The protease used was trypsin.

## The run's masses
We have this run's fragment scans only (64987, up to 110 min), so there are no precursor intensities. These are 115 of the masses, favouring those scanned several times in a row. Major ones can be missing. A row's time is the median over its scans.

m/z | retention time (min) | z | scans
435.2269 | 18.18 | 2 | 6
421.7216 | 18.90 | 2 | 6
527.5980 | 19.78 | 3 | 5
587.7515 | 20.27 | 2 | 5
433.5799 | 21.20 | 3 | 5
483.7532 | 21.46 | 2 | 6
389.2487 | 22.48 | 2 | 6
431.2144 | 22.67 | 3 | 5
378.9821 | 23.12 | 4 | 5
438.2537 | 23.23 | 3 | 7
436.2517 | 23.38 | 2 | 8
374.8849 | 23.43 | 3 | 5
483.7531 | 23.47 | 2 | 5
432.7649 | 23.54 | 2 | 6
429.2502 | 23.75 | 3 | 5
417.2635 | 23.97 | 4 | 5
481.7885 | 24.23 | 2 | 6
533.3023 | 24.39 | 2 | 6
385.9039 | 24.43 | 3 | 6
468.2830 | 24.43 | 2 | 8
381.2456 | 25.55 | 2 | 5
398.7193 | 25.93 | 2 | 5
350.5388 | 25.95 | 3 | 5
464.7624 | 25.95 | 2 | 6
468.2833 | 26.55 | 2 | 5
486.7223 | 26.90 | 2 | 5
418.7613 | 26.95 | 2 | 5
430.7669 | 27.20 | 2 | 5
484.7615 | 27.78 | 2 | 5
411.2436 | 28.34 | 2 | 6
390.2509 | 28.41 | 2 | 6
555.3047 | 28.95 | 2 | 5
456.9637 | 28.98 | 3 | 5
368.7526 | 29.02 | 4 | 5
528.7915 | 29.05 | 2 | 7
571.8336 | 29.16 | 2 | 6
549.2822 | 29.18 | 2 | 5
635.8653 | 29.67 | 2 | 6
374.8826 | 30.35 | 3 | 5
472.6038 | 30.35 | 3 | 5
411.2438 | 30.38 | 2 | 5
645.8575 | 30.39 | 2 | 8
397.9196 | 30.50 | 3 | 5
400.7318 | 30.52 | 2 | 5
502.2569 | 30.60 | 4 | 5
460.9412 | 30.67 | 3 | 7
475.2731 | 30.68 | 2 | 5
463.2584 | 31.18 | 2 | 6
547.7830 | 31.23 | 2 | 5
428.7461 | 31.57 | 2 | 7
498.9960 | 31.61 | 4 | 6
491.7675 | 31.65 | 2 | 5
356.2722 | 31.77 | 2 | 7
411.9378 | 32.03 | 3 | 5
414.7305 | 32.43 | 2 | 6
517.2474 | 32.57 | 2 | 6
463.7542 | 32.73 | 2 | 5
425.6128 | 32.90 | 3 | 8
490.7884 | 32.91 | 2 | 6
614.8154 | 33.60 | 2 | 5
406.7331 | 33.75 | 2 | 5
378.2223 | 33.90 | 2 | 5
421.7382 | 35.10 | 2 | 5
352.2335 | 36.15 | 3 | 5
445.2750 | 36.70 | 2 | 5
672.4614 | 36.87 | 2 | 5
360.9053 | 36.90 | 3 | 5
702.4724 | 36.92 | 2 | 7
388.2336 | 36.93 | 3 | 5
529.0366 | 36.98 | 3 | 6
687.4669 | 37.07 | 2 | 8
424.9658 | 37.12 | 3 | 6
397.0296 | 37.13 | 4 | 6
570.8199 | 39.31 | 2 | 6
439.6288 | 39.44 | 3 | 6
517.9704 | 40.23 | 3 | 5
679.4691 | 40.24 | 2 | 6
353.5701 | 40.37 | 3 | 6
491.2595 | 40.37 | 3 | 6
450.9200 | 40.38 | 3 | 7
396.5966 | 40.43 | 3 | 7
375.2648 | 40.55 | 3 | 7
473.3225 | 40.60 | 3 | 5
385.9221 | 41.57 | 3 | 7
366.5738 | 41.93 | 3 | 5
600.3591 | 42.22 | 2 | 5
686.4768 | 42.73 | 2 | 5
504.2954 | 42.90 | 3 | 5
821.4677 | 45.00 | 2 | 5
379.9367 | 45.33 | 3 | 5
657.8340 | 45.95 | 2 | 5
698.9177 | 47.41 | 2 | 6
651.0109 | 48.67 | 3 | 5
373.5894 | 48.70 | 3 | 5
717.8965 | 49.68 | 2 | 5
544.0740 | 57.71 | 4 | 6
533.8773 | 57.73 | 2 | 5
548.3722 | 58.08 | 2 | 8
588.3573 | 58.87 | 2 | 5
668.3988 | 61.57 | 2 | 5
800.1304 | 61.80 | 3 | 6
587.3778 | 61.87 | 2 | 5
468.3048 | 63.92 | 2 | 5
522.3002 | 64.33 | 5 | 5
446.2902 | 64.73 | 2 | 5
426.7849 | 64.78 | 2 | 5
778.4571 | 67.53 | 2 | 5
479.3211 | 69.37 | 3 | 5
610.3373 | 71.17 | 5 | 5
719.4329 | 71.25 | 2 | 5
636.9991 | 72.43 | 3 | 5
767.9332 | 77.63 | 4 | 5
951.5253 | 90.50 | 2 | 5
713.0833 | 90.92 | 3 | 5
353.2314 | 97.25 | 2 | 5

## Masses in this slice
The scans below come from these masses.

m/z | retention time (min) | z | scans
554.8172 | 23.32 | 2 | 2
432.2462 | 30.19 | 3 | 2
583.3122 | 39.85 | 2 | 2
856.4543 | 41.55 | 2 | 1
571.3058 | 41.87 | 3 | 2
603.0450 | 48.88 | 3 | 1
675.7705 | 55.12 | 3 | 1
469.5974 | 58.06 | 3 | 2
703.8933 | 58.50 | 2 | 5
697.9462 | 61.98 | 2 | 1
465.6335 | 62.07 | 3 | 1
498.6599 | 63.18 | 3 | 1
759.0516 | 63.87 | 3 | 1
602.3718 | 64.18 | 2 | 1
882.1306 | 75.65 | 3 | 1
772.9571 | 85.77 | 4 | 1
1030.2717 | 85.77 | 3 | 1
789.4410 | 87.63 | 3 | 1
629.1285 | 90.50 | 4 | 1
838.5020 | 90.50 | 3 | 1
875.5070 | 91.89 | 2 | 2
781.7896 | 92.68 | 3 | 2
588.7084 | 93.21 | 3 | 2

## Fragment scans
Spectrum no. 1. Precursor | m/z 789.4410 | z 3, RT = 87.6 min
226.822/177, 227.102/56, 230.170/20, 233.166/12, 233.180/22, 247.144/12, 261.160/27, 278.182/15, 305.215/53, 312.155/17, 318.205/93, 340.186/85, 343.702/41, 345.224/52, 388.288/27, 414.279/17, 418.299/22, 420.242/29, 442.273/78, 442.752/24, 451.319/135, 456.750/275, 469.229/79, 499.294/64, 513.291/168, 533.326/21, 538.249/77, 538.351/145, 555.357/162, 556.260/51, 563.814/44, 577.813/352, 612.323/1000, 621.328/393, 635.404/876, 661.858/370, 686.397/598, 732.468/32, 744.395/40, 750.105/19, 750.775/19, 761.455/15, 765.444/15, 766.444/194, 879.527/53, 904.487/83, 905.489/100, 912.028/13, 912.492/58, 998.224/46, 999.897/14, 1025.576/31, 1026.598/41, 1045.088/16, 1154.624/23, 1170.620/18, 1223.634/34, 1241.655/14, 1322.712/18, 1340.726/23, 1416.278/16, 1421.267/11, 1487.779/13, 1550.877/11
Labelled peaks:
mz,ion
612.323,b8-H2O²⁺
635.404,y3
686.397,b3
621.328,b8²⁺
661.858,b9-H2O²⁺
577.813,b7²⁺
456.750,b5²⁺
766.444,y4
513.291,b6²⁺
555.357,b2
538.351,y2
451.319,y1
318.205,y3²⁺
340.186,int. PEL
469.229,int. PELE
442.273,b1
912.492,b5
227.102,int. PE
879.527,y5
305.215,whole tag
556.260,int. PELES
1026.598,y6
343.702,b3²⁺
744.395,b10²⁺
1223.634,b8-H2O
1025.576,b6
261.160,int. FL
1340.726,b9
1154.624,b7
1322.712,b9-H2O
414.279,a1
765.444,b4-H2O
278.182,b2²⁺
1241.655,b8
1487.779,b10
247.144,int. VF
233.166,int. FL-CO
Likeliest peptide: (tmtpro)-HLMPELESVFLMPSK(tmtpro)
Reliability: very strong, 99%
Runners-up: none close

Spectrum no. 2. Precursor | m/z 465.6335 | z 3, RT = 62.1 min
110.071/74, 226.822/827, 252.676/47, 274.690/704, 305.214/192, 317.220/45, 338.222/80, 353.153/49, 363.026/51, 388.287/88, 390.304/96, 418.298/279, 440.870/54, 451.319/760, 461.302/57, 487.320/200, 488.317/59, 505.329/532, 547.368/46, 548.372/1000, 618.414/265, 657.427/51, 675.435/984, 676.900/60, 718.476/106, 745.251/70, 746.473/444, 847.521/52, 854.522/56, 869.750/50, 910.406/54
Labelled peaks:
mz,ion
548.372,y2
675.435,b4
451.319,y1
274.690,y2²⁺
505.329,b2
746.473,b5
418.298,b1
618.414,b3
487.320,b2-H2O
305.214,whole tag
718.476,a5
390.304,a1
847.521,b6
657.427,b4-H2O
Likeliest peptide: (tmtpro)-LSLGATPK(tmtpro)
Reliability: very strong, 99%
Runners-up: none close

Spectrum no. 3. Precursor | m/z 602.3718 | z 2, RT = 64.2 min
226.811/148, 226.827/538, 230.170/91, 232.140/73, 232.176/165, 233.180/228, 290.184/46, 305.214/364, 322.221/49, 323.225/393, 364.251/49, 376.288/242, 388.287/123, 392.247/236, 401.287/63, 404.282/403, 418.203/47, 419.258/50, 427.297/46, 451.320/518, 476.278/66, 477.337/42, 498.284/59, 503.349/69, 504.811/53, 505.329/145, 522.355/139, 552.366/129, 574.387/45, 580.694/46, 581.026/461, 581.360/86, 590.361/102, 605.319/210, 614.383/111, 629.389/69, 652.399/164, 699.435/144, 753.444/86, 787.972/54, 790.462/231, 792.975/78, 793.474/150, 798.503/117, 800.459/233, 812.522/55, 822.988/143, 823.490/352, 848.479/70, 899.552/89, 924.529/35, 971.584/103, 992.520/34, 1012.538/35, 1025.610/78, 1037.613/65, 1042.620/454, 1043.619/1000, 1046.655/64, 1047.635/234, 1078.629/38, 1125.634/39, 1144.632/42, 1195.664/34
Labelled peaks: nothing assigned
Likeliest peptide: no peptide assigned

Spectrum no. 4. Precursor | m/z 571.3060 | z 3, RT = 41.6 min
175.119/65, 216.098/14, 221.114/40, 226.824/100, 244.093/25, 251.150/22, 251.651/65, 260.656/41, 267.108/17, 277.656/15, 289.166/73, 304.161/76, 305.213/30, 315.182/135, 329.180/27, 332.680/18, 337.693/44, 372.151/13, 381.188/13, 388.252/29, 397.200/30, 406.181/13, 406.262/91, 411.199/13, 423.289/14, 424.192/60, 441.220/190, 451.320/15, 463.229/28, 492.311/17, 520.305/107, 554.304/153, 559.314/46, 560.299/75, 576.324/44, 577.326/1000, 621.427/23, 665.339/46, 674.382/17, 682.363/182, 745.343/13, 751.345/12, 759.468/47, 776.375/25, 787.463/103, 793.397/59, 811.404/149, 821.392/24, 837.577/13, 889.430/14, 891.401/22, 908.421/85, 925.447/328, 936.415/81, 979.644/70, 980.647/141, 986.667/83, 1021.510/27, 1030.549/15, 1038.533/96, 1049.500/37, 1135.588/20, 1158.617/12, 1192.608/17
Labelled peaks:
mz,ion
577.326,b3
925.447,y7
441.220,y3
682.363,y5
554.304,y4
811.404,y6
520.305,b2
787.463,b5
1038.533,y8
406.262,b1
908.421,y7-NH3
304.161,y2
560.299,b3-NH3
175.119,y1
424.192,y3-NH3
793.397,y6-H2O
759.468,a5
665.339,y5-NH3
559.314,b3-H2O
221.114,y3²⁺
305.213,whole tag
397.200,y6-H2O²⁺
463.229,y7²⁺
1021.510,y8-NH3
244.093,int. NE
251.150,int. LH
1135.588,y9
332.680,y5-H2O²⁺
1192.608,y10
492.311,a2
674.382,b4
267.108,int. HE
277.656,y4²⁺
1030.549,b7
216.098,int. NE-CO
372.151,int. NEQ
1158.617,b8
Likeliest peptide: (tmtpro)-TNGPLNEQLHER
Reliability: very strong, 99%
Runners-up: none close

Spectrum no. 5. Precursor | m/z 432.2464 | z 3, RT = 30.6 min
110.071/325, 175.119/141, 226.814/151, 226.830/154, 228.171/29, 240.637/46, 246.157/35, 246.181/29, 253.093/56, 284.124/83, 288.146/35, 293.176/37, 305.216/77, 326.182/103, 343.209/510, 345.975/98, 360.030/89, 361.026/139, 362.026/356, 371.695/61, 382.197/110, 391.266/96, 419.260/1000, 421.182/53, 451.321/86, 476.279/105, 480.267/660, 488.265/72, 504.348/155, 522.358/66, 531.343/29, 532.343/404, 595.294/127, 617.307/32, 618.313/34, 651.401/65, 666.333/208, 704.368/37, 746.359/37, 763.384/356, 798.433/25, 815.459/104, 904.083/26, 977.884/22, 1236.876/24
Labelled peaks:
mz,ion
419.260,b1
480.267,y4
343.209,y3
532.343,b2
763.384,y7
110.071,immonium H
666.333,y6
504.348,a2
175.119,y1
595.294,y5
382.197,y7²⁺
815.459,b5
326.182,y3-NH3
391.266,a1
284.124,int. PAD
305.216,whole tag
253.093,int. DH
421.182,int. PADH
240.637,y4²⁺
746.359,y7-NH3
246.157,y2
798.433,b5-NH3
Likeliest peptide: (tmtpro)-NIPADHPAR
Reliability: strong, 90%
Runners-up: none close

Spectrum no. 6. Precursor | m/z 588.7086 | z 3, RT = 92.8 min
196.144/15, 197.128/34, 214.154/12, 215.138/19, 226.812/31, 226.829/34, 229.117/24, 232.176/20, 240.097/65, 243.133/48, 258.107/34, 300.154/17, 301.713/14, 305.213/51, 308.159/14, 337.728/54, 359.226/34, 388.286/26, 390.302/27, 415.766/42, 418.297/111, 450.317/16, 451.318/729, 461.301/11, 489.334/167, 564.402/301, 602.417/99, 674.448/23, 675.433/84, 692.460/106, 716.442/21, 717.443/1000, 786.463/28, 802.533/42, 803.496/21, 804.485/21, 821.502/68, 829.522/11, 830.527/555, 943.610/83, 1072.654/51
Labelled peaks:
mz,ion
717.443,b4
451.318,y1
830.527,b5
564.402,y2
489.334,b2
418.297,b1
692.460,y3
602.417,b3
675.433,y3-NH3
943.610,b6
821.502,y4
240.097,int. EQ-H2O
1072.654,b7
305.213,whole tag
243.133,int. LE
802.533,a5
258.107,int. EQ
390.302,a1
229.117,int. LD
674.448,y3-H2O
803.496,y4-H2O
215.138,int. LE-CO
300.154,int. ALD
Likeliest peptide: (tmtpro)-LALDLLEQIK(tmtpro)
Reliability: very strong, 99%
Runners-up: none close

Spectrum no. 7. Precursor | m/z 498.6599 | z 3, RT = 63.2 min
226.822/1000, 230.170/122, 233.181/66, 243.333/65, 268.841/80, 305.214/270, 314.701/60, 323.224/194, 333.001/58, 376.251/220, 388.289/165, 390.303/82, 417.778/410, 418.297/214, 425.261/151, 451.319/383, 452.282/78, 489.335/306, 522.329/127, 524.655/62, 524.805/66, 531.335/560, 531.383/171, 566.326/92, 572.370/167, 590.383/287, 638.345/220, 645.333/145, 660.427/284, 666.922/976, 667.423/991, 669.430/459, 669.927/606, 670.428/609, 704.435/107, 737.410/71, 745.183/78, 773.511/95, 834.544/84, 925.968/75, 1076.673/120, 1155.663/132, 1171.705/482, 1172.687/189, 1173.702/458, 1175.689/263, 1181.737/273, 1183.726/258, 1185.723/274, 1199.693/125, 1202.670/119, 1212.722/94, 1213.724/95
Labelled peaks:
mz,ion
417.778,y5²⁺
451.319,y1
660.427,b3
305.214,whole tag
418.297,b1
531.383,b2
522.329,b7²⁺
1076.673,y7
704.435,y4-NH3
773.511,b4
834.544,y5
390.303,a1
Likeliest peptide: (tmtpro)-ILELGGRK(tmtpro)
Reliability: weak, 60%
Runners-up: something else (weak, 40%)

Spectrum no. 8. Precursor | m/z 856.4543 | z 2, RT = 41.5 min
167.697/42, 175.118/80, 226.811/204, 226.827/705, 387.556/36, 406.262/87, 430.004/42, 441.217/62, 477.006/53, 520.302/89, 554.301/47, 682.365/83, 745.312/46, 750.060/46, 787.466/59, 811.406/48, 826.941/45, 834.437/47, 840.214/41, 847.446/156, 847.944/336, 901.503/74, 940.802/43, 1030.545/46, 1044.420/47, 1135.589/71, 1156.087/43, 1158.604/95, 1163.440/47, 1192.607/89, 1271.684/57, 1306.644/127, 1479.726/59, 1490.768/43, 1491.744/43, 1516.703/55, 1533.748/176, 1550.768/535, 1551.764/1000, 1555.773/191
The same neutral mass as scan 4, at another charge and at about the same time. The peaks in common include scan 4's b8, y1, y3, y4, y5, y6, y9 and y10.
Labelled peaks:
mz,ion
847.944,prec-NH3²⁺
847.446,prec-H2O²⁺
1306.644,y11
1158.604,b8
1192.607,y10
520.302,b2
406.262,b1
682.365,y5
175.118,y1
901.503,b6
1135.589,y9
441.217,y3
787.466,b5
1271.684,b9
811.406,y6
554.301,y4
1030.545,b7
Likeliest peptide: (tmtpro)-TNGPLNEQLHER
Reliability: very strong, 99%
Runners-up: none close

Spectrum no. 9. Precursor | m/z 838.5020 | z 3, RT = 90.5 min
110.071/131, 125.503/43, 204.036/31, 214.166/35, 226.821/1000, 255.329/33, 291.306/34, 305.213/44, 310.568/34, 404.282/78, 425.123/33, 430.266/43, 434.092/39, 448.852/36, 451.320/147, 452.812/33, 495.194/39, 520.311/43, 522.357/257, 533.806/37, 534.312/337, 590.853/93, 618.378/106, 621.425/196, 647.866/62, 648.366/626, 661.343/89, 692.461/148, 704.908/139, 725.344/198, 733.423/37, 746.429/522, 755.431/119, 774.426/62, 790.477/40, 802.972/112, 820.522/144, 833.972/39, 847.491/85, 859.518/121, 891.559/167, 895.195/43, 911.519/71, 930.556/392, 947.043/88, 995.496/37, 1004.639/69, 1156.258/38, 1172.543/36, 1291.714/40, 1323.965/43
Labelled peaks:
mz,ion
648.366,b9²⁺
746.429,b4
930.556,b6
534.312,b7²⁺
522.357,y2
621.425,y3
891.559,y6
692.461,y4
451.320,y1
820.522,y5
704.908,b10²⁺
110.071,immonium H
859.518,b5
755.431,b11²⁺
802.972,b12-H2O²⁺
618.378,b3
590.853,b8²⁺
947.043,b15²⁺
847.491,b13²⁺
404.282,b1
911.519,b14²⁺
1004.639,y7
305.213,whole tag
Likeliest peptide: (tmtpro)-VVDQLAHIDLTLAQAVAK(tmtpro)
Reliability: very strong, 99%
Runners-up: none close

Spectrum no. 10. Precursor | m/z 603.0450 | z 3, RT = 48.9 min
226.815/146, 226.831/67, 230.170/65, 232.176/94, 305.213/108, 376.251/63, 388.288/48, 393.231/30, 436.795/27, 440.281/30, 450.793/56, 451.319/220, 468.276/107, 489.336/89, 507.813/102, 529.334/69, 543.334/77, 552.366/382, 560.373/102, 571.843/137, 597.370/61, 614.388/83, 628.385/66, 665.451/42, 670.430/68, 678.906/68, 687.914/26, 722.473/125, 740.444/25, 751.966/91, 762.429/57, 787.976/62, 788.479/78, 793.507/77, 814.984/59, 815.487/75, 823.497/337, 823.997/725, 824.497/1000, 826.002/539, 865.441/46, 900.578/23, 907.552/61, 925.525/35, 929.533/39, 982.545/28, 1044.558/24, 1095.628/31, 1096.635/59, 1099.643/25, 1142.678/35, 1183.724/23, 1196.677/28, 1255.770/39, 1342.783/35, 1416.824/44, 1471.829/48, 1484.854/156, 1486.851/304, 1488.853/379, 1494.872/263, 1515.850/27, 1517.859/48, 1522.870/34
Labelled peaks:
mz,ion
552.366,y2
451.319,y1
571.843,b5²⁺
722.473,y4
305.213,whole tag
468.276,b1
507.813,b3²⁺
543.334,b4²⁺
793.507,y5
670.430,y7²⁺
678.906,b7²⁺
628.385,b6²⁺
597.370,prec-NH3³⁺
907.552,y6
450.793,b2²⁺
665.451,y3
1255.770,b6
1142.678,b5
440.281,a1
900.578,b2
Likeliest peptide: (tmtpro)-YK(tmtpro)NAGITK(tmtpro)
Reliability: very strong, 99%
Runners-up: none close

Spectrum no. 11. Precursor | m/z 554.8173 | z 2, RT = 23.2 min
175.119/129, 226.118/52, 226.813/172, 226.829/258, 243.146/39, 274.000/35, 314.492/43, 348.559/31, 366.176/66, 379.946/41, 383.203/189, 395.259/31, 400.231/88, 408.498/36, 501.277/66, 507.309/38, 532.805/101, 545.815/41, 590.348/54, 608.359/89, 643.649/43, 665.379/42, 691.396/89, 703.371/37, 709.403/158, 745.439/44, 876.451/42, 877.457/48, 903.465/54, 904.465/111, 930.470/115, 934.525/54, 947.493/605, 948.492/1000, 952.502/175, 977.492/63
Labelled peaks:
mz,ion
383.203,y3-NH3
709.403,b4
175.119,y1
608.359,b3
691.396,b4-H2O
400.231,y3
501.277,y4
590.348,b3-H2O
934.525,b6
545.815,prec-H2O²⁺
507.309,b2
703.371,y6
Likeliest peptide: (tmtpro)-TTTTPQR
Reliability: very strong, 99%
Runners-up: none close

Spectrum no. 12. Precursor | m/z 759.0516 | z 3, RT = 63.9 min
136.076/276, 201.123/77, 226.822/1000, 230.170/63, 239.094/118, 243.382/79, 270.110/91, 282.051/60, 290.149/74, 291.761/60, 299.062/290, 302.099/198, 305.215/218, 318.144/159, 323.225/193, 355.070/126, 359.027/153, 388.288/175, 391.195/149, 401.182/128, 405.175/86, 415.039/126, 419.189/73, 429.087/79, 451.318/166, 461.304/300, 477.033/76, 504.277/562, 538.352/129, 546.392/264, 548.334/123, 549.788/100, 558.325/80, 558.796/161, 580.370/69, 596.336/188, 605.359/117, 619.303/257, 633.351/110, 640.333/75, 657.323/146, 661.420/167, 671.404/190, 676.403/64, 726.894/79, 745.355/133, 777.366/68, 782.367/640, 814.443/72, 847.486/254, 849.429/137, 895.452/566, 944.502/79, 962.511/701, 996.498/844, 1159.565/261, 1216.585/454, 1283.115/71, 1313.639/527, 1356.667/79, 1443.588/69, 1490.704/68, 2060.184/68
Labelled peaks:
mz,ion
996.498,y8
962.511,b6
782.367,y6
895.452,y7
504.277,y4
1313.639,y11
1216.585,y10
136.076,immonium Y
546.392,b2
1159.565,y9
619.303,y5
847.486,b5
305.215,whole tag
302.099,int. DGE
661.420,b3
558.796,b8²⁺
318.144,int. PGY
391.195,y3
657.323,y11²⁺
548.334,int. K(tmtpro)D
605.359,int. K(tmtpro)DG
549.788,b8-H2O²⁺
270.110,int. DPG
944.502,b6-H2O
201.123,int. LS
640.333,b9²⁺
Likeliest peptide: LK(tmtpro)DGEDPGYTLYDLSER
Reliability: very strong, 99%
Runners-up: none close

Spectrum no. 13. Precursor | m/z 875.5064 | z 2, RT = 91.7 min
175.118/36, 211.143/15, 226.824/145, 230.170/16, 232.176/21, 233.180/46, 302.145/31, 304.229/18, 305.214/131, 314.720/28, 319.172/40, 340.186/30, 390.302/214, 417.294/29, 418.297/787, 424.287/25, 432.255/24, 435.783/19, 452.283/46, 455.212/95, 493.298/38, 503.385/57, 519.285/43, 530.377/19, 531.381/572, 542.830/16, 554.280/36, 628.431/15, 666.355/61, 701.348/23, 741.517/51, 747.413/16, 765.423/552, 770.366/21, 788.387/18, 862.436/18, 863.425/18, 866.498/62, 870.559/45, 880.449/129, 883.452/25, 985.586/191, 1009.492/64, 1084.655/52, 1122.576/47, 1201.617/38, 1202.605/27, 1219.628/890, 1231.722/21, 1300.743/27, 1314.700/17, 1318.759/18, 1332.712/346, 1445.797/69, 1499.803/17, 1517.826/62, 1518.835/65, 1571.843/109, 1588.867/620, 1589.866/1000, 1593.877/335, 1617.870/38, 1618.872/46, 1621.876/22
Labelled peaks: nothing assigned
Likeliest peptide: unassigned

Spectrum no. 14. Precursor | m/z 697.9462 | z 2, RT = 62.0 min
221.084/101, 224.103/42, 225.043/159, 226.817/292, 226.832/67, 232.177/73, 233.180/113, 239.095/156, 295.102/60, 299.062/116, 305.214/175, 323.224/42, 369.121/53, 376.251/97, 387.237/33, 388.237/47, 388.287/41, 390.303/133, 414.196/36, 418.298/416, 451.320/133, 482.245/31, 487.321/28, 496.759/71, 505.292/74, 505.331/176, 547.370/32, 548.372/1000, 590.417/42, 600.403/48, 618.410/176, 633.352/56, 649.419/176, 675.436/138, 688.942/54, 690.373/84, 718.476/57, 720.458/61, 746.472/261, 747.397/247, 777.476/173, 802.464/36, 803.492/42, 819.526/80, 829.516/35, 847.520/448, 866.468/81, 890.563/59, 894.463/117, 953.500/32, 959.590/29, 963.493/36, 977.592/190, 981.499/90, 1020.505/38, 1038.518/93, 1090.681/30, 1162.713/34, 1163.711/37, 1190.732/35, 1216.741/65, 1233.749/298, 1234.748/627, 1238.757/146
The same neutral mass as scan 2, at another charge and at about the same time. Shared peaks include scan 2's b1, b2, b3, b4, b5, b6, y1 and y2.
Labelled peaks:
mz,ion
548.372,y2
847.520,b6
418.298,b1
746.472,b5
977.592,y7
505.331,b2
618.410,b3
649.419,y3
305.214,whole tag
777.476,y5
675.436,b4
390.303,a1
451.320,y1
819.526,a6
720.458,y4
890.563,y6
718.476,a5
688.942,prec-H2O²⁺
600.403,b3-H2O
590.417,a3
829.516,b6-H2O
959.590,y7-H2O
487.321,b2-H2O
Likeliest peptide: (tmtpro)-LSLGATPK(tmtpro)
Reliability: very strong, 99%
Runners-up: none close

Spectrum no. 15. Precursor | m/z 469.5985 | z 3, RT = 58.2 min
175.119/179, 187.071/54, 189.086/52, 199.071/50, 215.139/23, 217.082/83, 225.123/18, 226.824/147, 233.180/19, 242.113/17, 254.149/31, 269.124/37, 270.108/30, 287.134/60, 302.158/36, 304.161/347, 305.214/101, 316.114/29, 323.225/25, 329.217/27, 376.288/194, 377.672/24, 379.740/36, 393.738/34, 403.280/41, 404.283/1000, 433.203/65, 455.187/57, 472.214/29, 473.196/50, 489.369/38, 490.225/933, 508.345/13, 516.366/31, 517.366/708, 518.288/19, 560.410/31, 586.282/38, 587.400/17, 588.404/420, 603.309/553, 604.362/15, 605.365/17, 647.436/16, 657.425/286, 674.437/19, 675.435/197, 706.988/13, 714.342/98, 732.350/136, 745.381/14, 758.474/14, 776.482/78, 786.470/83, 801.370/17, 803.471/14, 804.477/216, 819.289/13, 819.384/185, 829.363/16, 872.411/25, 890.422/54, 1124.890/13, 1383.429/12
Labelled peaks:
mz,ion
404.283,b1
490.225,y4
517.366,b2
603.309,y5
588.404,b3
304.161,y2
657.425,b4-H2O
804.477,b5
675.435,b4
376.288,a1
819.384,y7
175.119,y1
732.350,y6
305.214,whole tag
714.342,y6-H2O
217.082,int. SE
786.470,b5-H2O
776.482,a5
433.203,y3
287.134,y2-NH3
890.422,y8
187.071,int. GE
189.086,int. SE-CO
473.196,y4-NH3
199.071,int. SE-H2O
586.282,y5-NH3
489.369,a2
302.158,y5²⁺
560.410,a3
472.214,y4-H2O
316.114,int. GEE
872.411,y8-H2O
801.370,y7-H2O
647.436,a4
Likeliest peptide: (tmtpro)-VIASELGEER
Reliability: very strong, 99%
Runners-up: none close

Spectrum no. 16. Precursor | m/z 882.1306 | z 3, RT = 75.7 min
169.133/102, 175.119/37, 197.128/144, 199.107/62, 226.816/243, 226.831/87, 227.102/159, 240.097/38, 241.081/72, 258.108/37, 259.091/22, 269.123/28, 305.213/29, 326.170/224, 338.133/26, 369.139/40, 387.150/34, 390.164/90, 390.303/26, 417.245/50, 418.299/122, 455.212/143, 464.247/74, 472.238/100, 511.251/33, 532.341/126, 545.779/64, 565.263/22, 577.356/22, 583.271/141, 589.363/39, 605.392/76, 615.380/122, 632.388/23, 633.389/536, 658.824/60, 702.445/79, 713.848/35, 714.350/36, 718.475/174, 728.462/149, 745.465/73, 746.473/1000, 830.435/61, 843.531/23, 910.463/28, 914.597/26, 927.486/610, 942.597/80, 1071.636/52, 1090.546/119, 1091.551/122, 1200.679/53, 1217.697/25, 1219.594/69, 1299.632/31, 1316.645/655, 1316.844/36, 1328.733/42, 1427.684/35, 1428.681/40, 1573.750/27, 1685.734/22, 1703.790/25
Labelled peaks:
mz,ion
746.473,b4
1316.645,y11
927.486,y8
633.389,b3
326.170,int. PVE
718.475,a4
227.102,int. PE
728.462,b4-H2O
197.128,int. PV
455.212,int. PVEE
583.271,int. PVEEQ
532.341,b2
615.380,b3-H2O
418.299,b1
1091.551,y9 13C
1090.546,y9
169.133,int. PV-CO
390.164,int. PEY
942.597,b6
605.392,a3
464.247,y8²⁺
241.081,int. EE-H2O
1219.594,y10
545.779,y9²⁺
199.107,int. PE-CO
830.435,y7
658.824,y11²⁺
1200.679,b8
1071.636,b7
417.245,y3
1328.733,b9
369.139,int. EEQ-H2O
1428.681,y12-NH3 13C
240.097,int. EQ-H2O
175.119,y1
258.108,int. EQ
714.350,y12-NH3²⁺
713.848,y12-H2O²⁺
1427.684,y12-NH3
387.150,int. EEQ
511.251,int. PGNLE
1299.632,y11-NH3
305.213,whole tag
910.463,y8-NH3
269.123,int. PGN
1573.750,y13
390.303,a1
914.597,a6
843.531,b5
259.091,int. EE
Likeliest peptide: (tmtpro)-INTIPVEEQPEYPGNLELER
Reliability: very strong, 99%
Runners-up: none close

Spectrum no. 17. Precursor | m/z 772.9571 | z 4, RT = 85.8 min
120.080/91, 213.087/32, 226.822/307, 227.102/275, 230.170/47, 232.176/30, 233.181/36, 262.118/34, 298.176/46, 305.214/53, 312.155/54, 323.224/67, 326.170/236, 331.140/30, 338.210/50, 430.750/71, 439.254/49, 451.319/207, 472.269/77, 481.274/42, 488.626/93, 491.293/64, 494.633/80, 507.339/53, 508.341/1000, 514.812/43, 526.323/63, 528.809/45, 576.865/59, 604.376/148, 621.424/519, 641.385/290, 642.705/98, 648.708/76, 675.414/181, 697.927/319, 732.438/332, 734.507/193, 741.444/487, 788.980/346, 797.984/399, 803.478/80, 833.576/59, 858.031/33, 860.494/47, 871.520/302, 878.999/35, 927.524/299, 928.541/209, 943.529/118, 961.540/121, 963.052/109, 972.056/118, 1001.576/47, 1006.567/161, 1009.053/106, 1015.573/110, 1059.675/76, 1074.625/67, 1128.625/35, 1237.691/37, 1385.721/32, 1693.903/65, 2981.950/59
Labelled peaks:
mz,ion
508.341,y2
621.424,y3
741.444,b9²⁺
797.984,b10²⁺
788.980,b10-H2O²⁺
732.438,b9-H2O²⁺
697.927,b8²⁺
871.520,b11²⁺
641.385,b7²⁺
227.102,int. PE
326.170,int. PEV
928.541,b12²⁺
451.319,y1
734.507,y4
1006.567,b14-H2O²⁺
972.056,b13²⁺
1015.573,b14²⁺
963.052,b13-H2O²⁺
120.080,immonium F
1059.675,y7
833.576,y5
576.865,b6²⁺
305.214,whole tag
439.254,int. PEVI
1128.625,b16²⁺
262.118,int. FN
Likeliest peptide: (tmtpro)-LK(tmtpro)GASSEISLFNSSPEVILGK(tmtpro)
Reliability: very strong, 99%
Runners-up: none close

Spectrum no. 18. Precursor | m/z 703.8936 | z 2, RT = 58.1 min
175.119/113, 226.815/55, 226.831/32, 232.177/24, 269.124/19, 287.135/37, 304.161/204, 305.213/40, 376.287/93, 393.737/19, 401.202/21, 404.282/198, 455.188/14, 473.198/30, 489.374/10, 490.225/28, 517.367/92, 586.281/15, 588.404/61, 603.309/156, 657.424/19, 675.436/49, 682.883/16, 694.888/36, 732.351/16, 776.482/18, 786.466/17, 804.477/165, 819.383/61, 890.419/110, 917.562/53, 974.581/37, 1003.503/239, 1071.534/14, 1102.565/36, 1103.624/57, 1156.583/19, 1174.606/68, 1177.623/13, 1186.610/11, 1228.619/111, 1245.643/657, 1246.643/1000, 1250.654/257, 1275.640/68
The same neutral mass as scan 15, in a different charge state and at about the same time. Shared peaks include that scan's b5, y1, y2, y4, y5, y6, y7 and y8.
Labelled peaks:
mz,ion
1003.503,y9
304.161,y2
404.282,b1
804.477,b5
603.309,y5
175.119,y1
890.419,y8
376.287,a1
517.367,b2
819.383,y7
588.404,b3
1103.624,b8
917.562,b6
675.436,b4
305.213,whole tag
287.135,y2-NH3
974.581,b7
694.888,prec-H2O²⁺
473.198,y4-NH3
490.225,y4
401.202,int. IASE
657.424,b4-H2O
776.482,a5
786.466,b5-H2O
732.351,y6
586.281,y5-NH3
489.374,a2
Likeliest peptide: (tmtpro)-VIASELGEER
Reliability: very strong, 99%
Runners-up: none close

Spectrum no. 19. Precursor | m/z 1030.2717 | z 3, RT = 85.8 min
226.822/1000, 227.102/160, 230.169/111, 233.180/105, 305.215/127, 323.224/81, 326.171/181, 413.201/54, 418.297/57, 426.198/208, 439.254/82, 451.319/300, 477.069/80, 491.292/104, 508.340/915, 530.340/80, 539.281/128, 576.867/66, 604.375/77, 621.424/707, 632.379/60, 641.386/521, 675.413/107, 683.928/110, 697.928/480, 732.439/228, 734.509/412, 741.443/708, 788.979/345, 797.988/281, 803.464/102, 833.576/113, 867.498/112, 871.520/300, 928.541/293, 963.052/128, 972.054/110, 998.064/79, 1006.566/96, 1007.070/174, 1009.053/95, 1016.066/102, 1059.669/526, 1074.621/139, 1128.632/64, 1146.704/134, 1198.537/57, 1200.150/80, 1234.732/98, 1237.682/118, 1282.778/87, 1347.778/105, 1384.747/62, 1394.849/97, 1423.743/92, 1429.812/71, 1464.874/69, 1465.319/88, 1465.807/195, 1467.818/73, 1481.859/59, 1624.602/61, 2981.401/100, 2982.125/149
Same neutral mass as scan 17, in a different charge state and at about the same time. The peaks in common include scan 17's b12²⁺, b13²⁺, y1, y2, y3, y4, y5 and y7.
Labelled peaks:
mz,ion
508.340,y2
741.443,b9²⁺
621.424,y3
1059.669,y7
641.386,b7²⁺
697.928,b8²⁺
734.509,y4
788.979,b10-H2O²⁺
451.319,y1
871.520,b11²⁺
928.541,b12²⁺
797.988,b10²⁺
732.439,b9-H2O²⁺
326.171,int. PEV
1007.070,b14-H2O²⁺ 13C
227.102,int. PE
1146.704,y8
963.052,b13-H2O²⁺
305.215,whole tag
833.576,y5
972.054,b13²⁺
1347.778,y10
1394.849,b8
1006.566,b14-H2O²⁺
439.254,int. PEVI
530.340,y7²⁺
576.867,b6²⁺
632.379,b7-H2O²⁺
418.297,b1
413.201,int. SPEV
Likeliest peptide: (tmtpro)-LK(tmtpro)GASSEISLFNSSPEVILGK(tmtpro)
Reliability: very strong, 99%
Runners-up: none close

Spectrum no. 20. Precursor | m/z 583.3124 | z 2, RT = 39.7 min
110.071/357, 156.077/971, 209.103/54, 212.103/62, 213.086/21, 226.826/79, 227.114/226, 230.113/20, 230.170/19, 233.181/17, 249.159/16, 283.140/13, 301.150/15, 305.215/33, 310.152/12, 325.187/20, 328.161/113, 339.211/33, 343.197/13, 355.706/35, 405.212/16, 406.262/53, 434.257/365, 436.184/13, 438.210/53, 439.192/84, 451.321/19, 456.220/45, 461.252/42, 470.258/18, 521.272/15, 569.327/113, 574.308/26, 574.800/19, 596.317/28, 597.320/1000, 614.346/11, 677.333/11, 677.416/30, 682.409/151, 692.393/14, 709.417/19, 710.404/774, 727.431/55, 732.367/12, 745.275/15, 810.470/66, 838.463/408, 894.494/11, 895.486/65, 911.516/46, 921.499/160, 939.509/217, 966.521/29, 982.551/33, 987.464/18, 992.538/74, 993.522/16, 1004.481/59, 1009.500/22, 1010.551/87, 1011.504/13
Labelled peaks:
mz,ion
597.320,b2
156.077,y1
710.404,b3
838.463,b4
434.257,b1
110.071,immonium H
227.114,y2
939.509,b5
921.499,b5-H2O
682.409,a3
569.327,a2
328.161,y3
1010.551,b6
439.192,y4-NH3
992.538,b6-H2O
810.470,a4
212.103,int. QT-H2O
209.103,y2-H2O
438.210,y4-H2O
406.262,a1
911.516,a5
456.220,y4
982.551,a6
305.215,whole tag
574.308,prec-H2O²⁺
230.113,int. QT
325.187,int. IQT-H2O
574.800,prec-NH3²⁺
405.212,int. YIQ
993.522,b6-NH3
301.150,int. QTA
692.393,b3-H2O
283.140,int. QTA-H2O
343.197,int. IQT
732.367,y6
310.152,y3-H2O
Likeliest peptide: (tmtpro)-EYIQTAH
Reliability: very strong, 99%
Runners-up: none close

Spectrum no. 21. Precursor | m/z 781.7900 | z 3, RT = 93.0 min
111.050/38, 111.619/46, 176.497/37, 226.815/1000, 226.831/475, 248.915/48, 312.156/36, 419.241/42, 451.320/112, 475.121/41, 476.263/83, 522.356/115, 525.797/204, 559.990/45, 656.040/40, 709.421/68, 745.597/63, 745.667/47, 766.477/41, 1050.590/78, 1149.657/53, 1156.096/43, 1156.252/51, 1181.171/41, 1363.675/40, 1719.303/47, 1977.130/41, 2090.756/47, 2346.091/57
Labelled peaks:
mz,ion
522.356,y2
451.320,y1
1050.590,b6
709.421,b3
1149.657,b7
766.477,y4
Likeliest peptide: (tmtpro)-YQIQNVVLDTVMLAK(tmtpro)
Reliability: strong, 90%
Runners-up: none close

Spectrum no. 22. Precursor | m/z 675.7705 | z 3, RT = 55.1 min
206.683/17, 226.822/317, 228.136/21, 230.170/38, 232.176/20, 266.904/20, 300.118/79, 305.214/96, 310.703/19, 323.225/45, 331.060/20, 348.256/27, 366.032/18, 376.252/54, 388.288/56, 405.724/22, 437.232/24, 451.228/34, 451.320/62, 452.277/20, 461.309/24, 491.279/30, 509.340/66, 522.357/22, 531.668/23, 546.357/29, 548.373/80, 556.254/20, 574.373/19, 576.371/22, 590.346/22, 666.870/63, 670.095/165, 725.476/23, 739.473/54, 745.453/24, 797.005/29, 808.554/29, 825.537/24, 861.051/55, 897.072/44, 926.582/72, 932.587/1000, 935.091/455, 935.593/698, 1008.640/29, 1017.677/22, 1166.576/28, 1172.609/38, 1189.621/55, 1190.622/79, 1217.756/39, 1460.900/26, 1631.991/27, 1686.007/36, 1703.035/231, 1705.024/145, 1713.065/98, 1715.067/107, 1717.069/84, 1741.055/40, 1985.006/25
Labelled peaks:
mz,ion
670.095,prec-NH3³⁺
305.214,whole tag
548.373,y2
509.340,y6²⁺
451.320,y1
376.252,b1
739.473,b8²⁺
1217.756,y8
1008.640,b4
808.554,b2
348.256,a1
1460.900,b8-NH3
825.537,y9²⁺
1017.677,y6
Likeliest peptide: (tmtpro)-AK(tmtpro)AESLLRPK(tmtpro)
Reliability: strong, 90%
Runners-up: none close

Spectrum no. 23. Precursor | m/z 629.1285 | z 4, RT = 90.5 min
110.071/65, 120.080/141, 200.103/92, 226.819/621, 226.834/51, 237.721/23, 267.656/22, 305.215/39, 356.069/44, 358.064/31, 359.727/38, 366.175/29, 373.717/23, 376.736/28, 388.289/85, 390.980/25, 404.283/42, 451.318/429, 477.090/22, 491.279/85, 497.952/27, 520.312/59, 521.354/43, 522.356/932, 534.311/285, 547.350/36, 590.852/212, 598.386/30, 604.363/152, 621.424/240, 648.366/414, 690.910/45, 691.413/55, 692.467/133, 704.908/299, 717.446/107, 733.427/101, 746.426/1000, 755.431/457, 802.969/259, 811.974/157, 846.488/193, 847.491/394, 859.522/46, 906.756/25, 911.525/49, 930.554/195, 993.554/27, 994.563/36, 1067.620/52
The same neutral mass as scan 9, at another charge and at about the same time. Recurring here: that scan's b10²⁺, b11²⁺, b13²⁺, b14²⁺, y1, y2, y3 and y4.
Labelled peaks:
mz,ion
522.356,y2
755.431,b11²⁺
451.318,y1
648.366,b9²⁺
847.491,b13²⁺
704.908,b10²⁺
534.311,b7²⁺
802.969,b12-H2O²⁺
621.424,y3
590.852,b8²⁺
930.554,b6
811.974,b12²⁺
692.467,y4
200.103,int. AQ
110.071,immonium H
1067.620,b7
911.525,b14²⁺
859.522,b5
404.283,b1
305.215,whole tag
366.175,int. HID
Likeliest peptide: (tmtpro)-VVDQLAHIDLTLAQAVAK(tmtpro)
Reliability: very strong, 99%
Runners-up: none close

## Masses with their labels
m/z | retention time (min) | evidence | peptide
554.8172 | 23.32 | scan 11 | (tmtpro)-TTTTPQR
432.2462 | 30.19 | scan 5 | (tmtpro)-NIPADHPAR
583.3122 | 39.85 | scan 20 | (tmtpro)-EYIQTAH
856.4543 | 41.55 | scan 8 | (tmtpro)-TNGPLNEQLHER
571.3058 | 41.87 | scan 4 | (tmtpro)-TNGPLNEQLHER
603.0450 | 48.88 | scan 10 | (tmtpro)-YK(tmtpro)NAGITK(tmtpro)
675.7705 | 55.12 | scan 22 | (tmtpro)-AK(tmtpro)AESLLRPK(tmtpro)
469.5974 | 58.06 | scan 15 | (tmtpro)-VIASELGEER
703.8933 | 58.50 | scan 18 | (tmtpro)-VIASELGEER
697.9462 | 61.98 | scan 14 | (tmtpro)-LSLGATPK(tmtpro)
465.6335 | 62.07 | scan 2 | (tmtpro)-LSLGATPK(tmtpro)
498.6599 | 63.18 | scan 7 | (tmtpro)-ILELGGRK(tmtpro) (uncertain)
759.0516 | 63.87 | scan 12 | LK(tmtpro)DGEDPGYTLYDLSER
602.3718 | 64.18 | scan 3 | unknown
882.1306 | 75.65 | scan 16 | (tmtpro)-INTIPVEEQPEYPGNLELER
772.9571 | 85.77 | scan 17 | (tmtpro)-LK(tmtpro)GASSEISLFNSSPEVILGK(tmtpro)
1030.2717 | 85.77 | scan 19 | (tmtpro)-LK(tmtpro)GASSEISLFNSSPEVILGK(tmtpro)
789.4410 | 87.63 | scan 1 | (tmtpro)-HLMPELESVFLMPSK(tmtpro)
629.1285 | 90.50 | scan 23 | (tmtpro)-VVDQLAHIDLTLAQAVAK(tmtpro)
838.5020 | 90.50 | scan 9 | (tmtpro)-VVDQLAHIDLTLAQAVAK(tmtpro)
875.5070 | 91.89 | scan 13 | unknown
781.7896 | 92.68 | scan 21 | (tmtpro)-YQIQNVVLDTVMLAK(tmtpro)
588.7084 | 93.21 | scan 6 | (tmtpro)-LALDLLEQIK(tmtpro)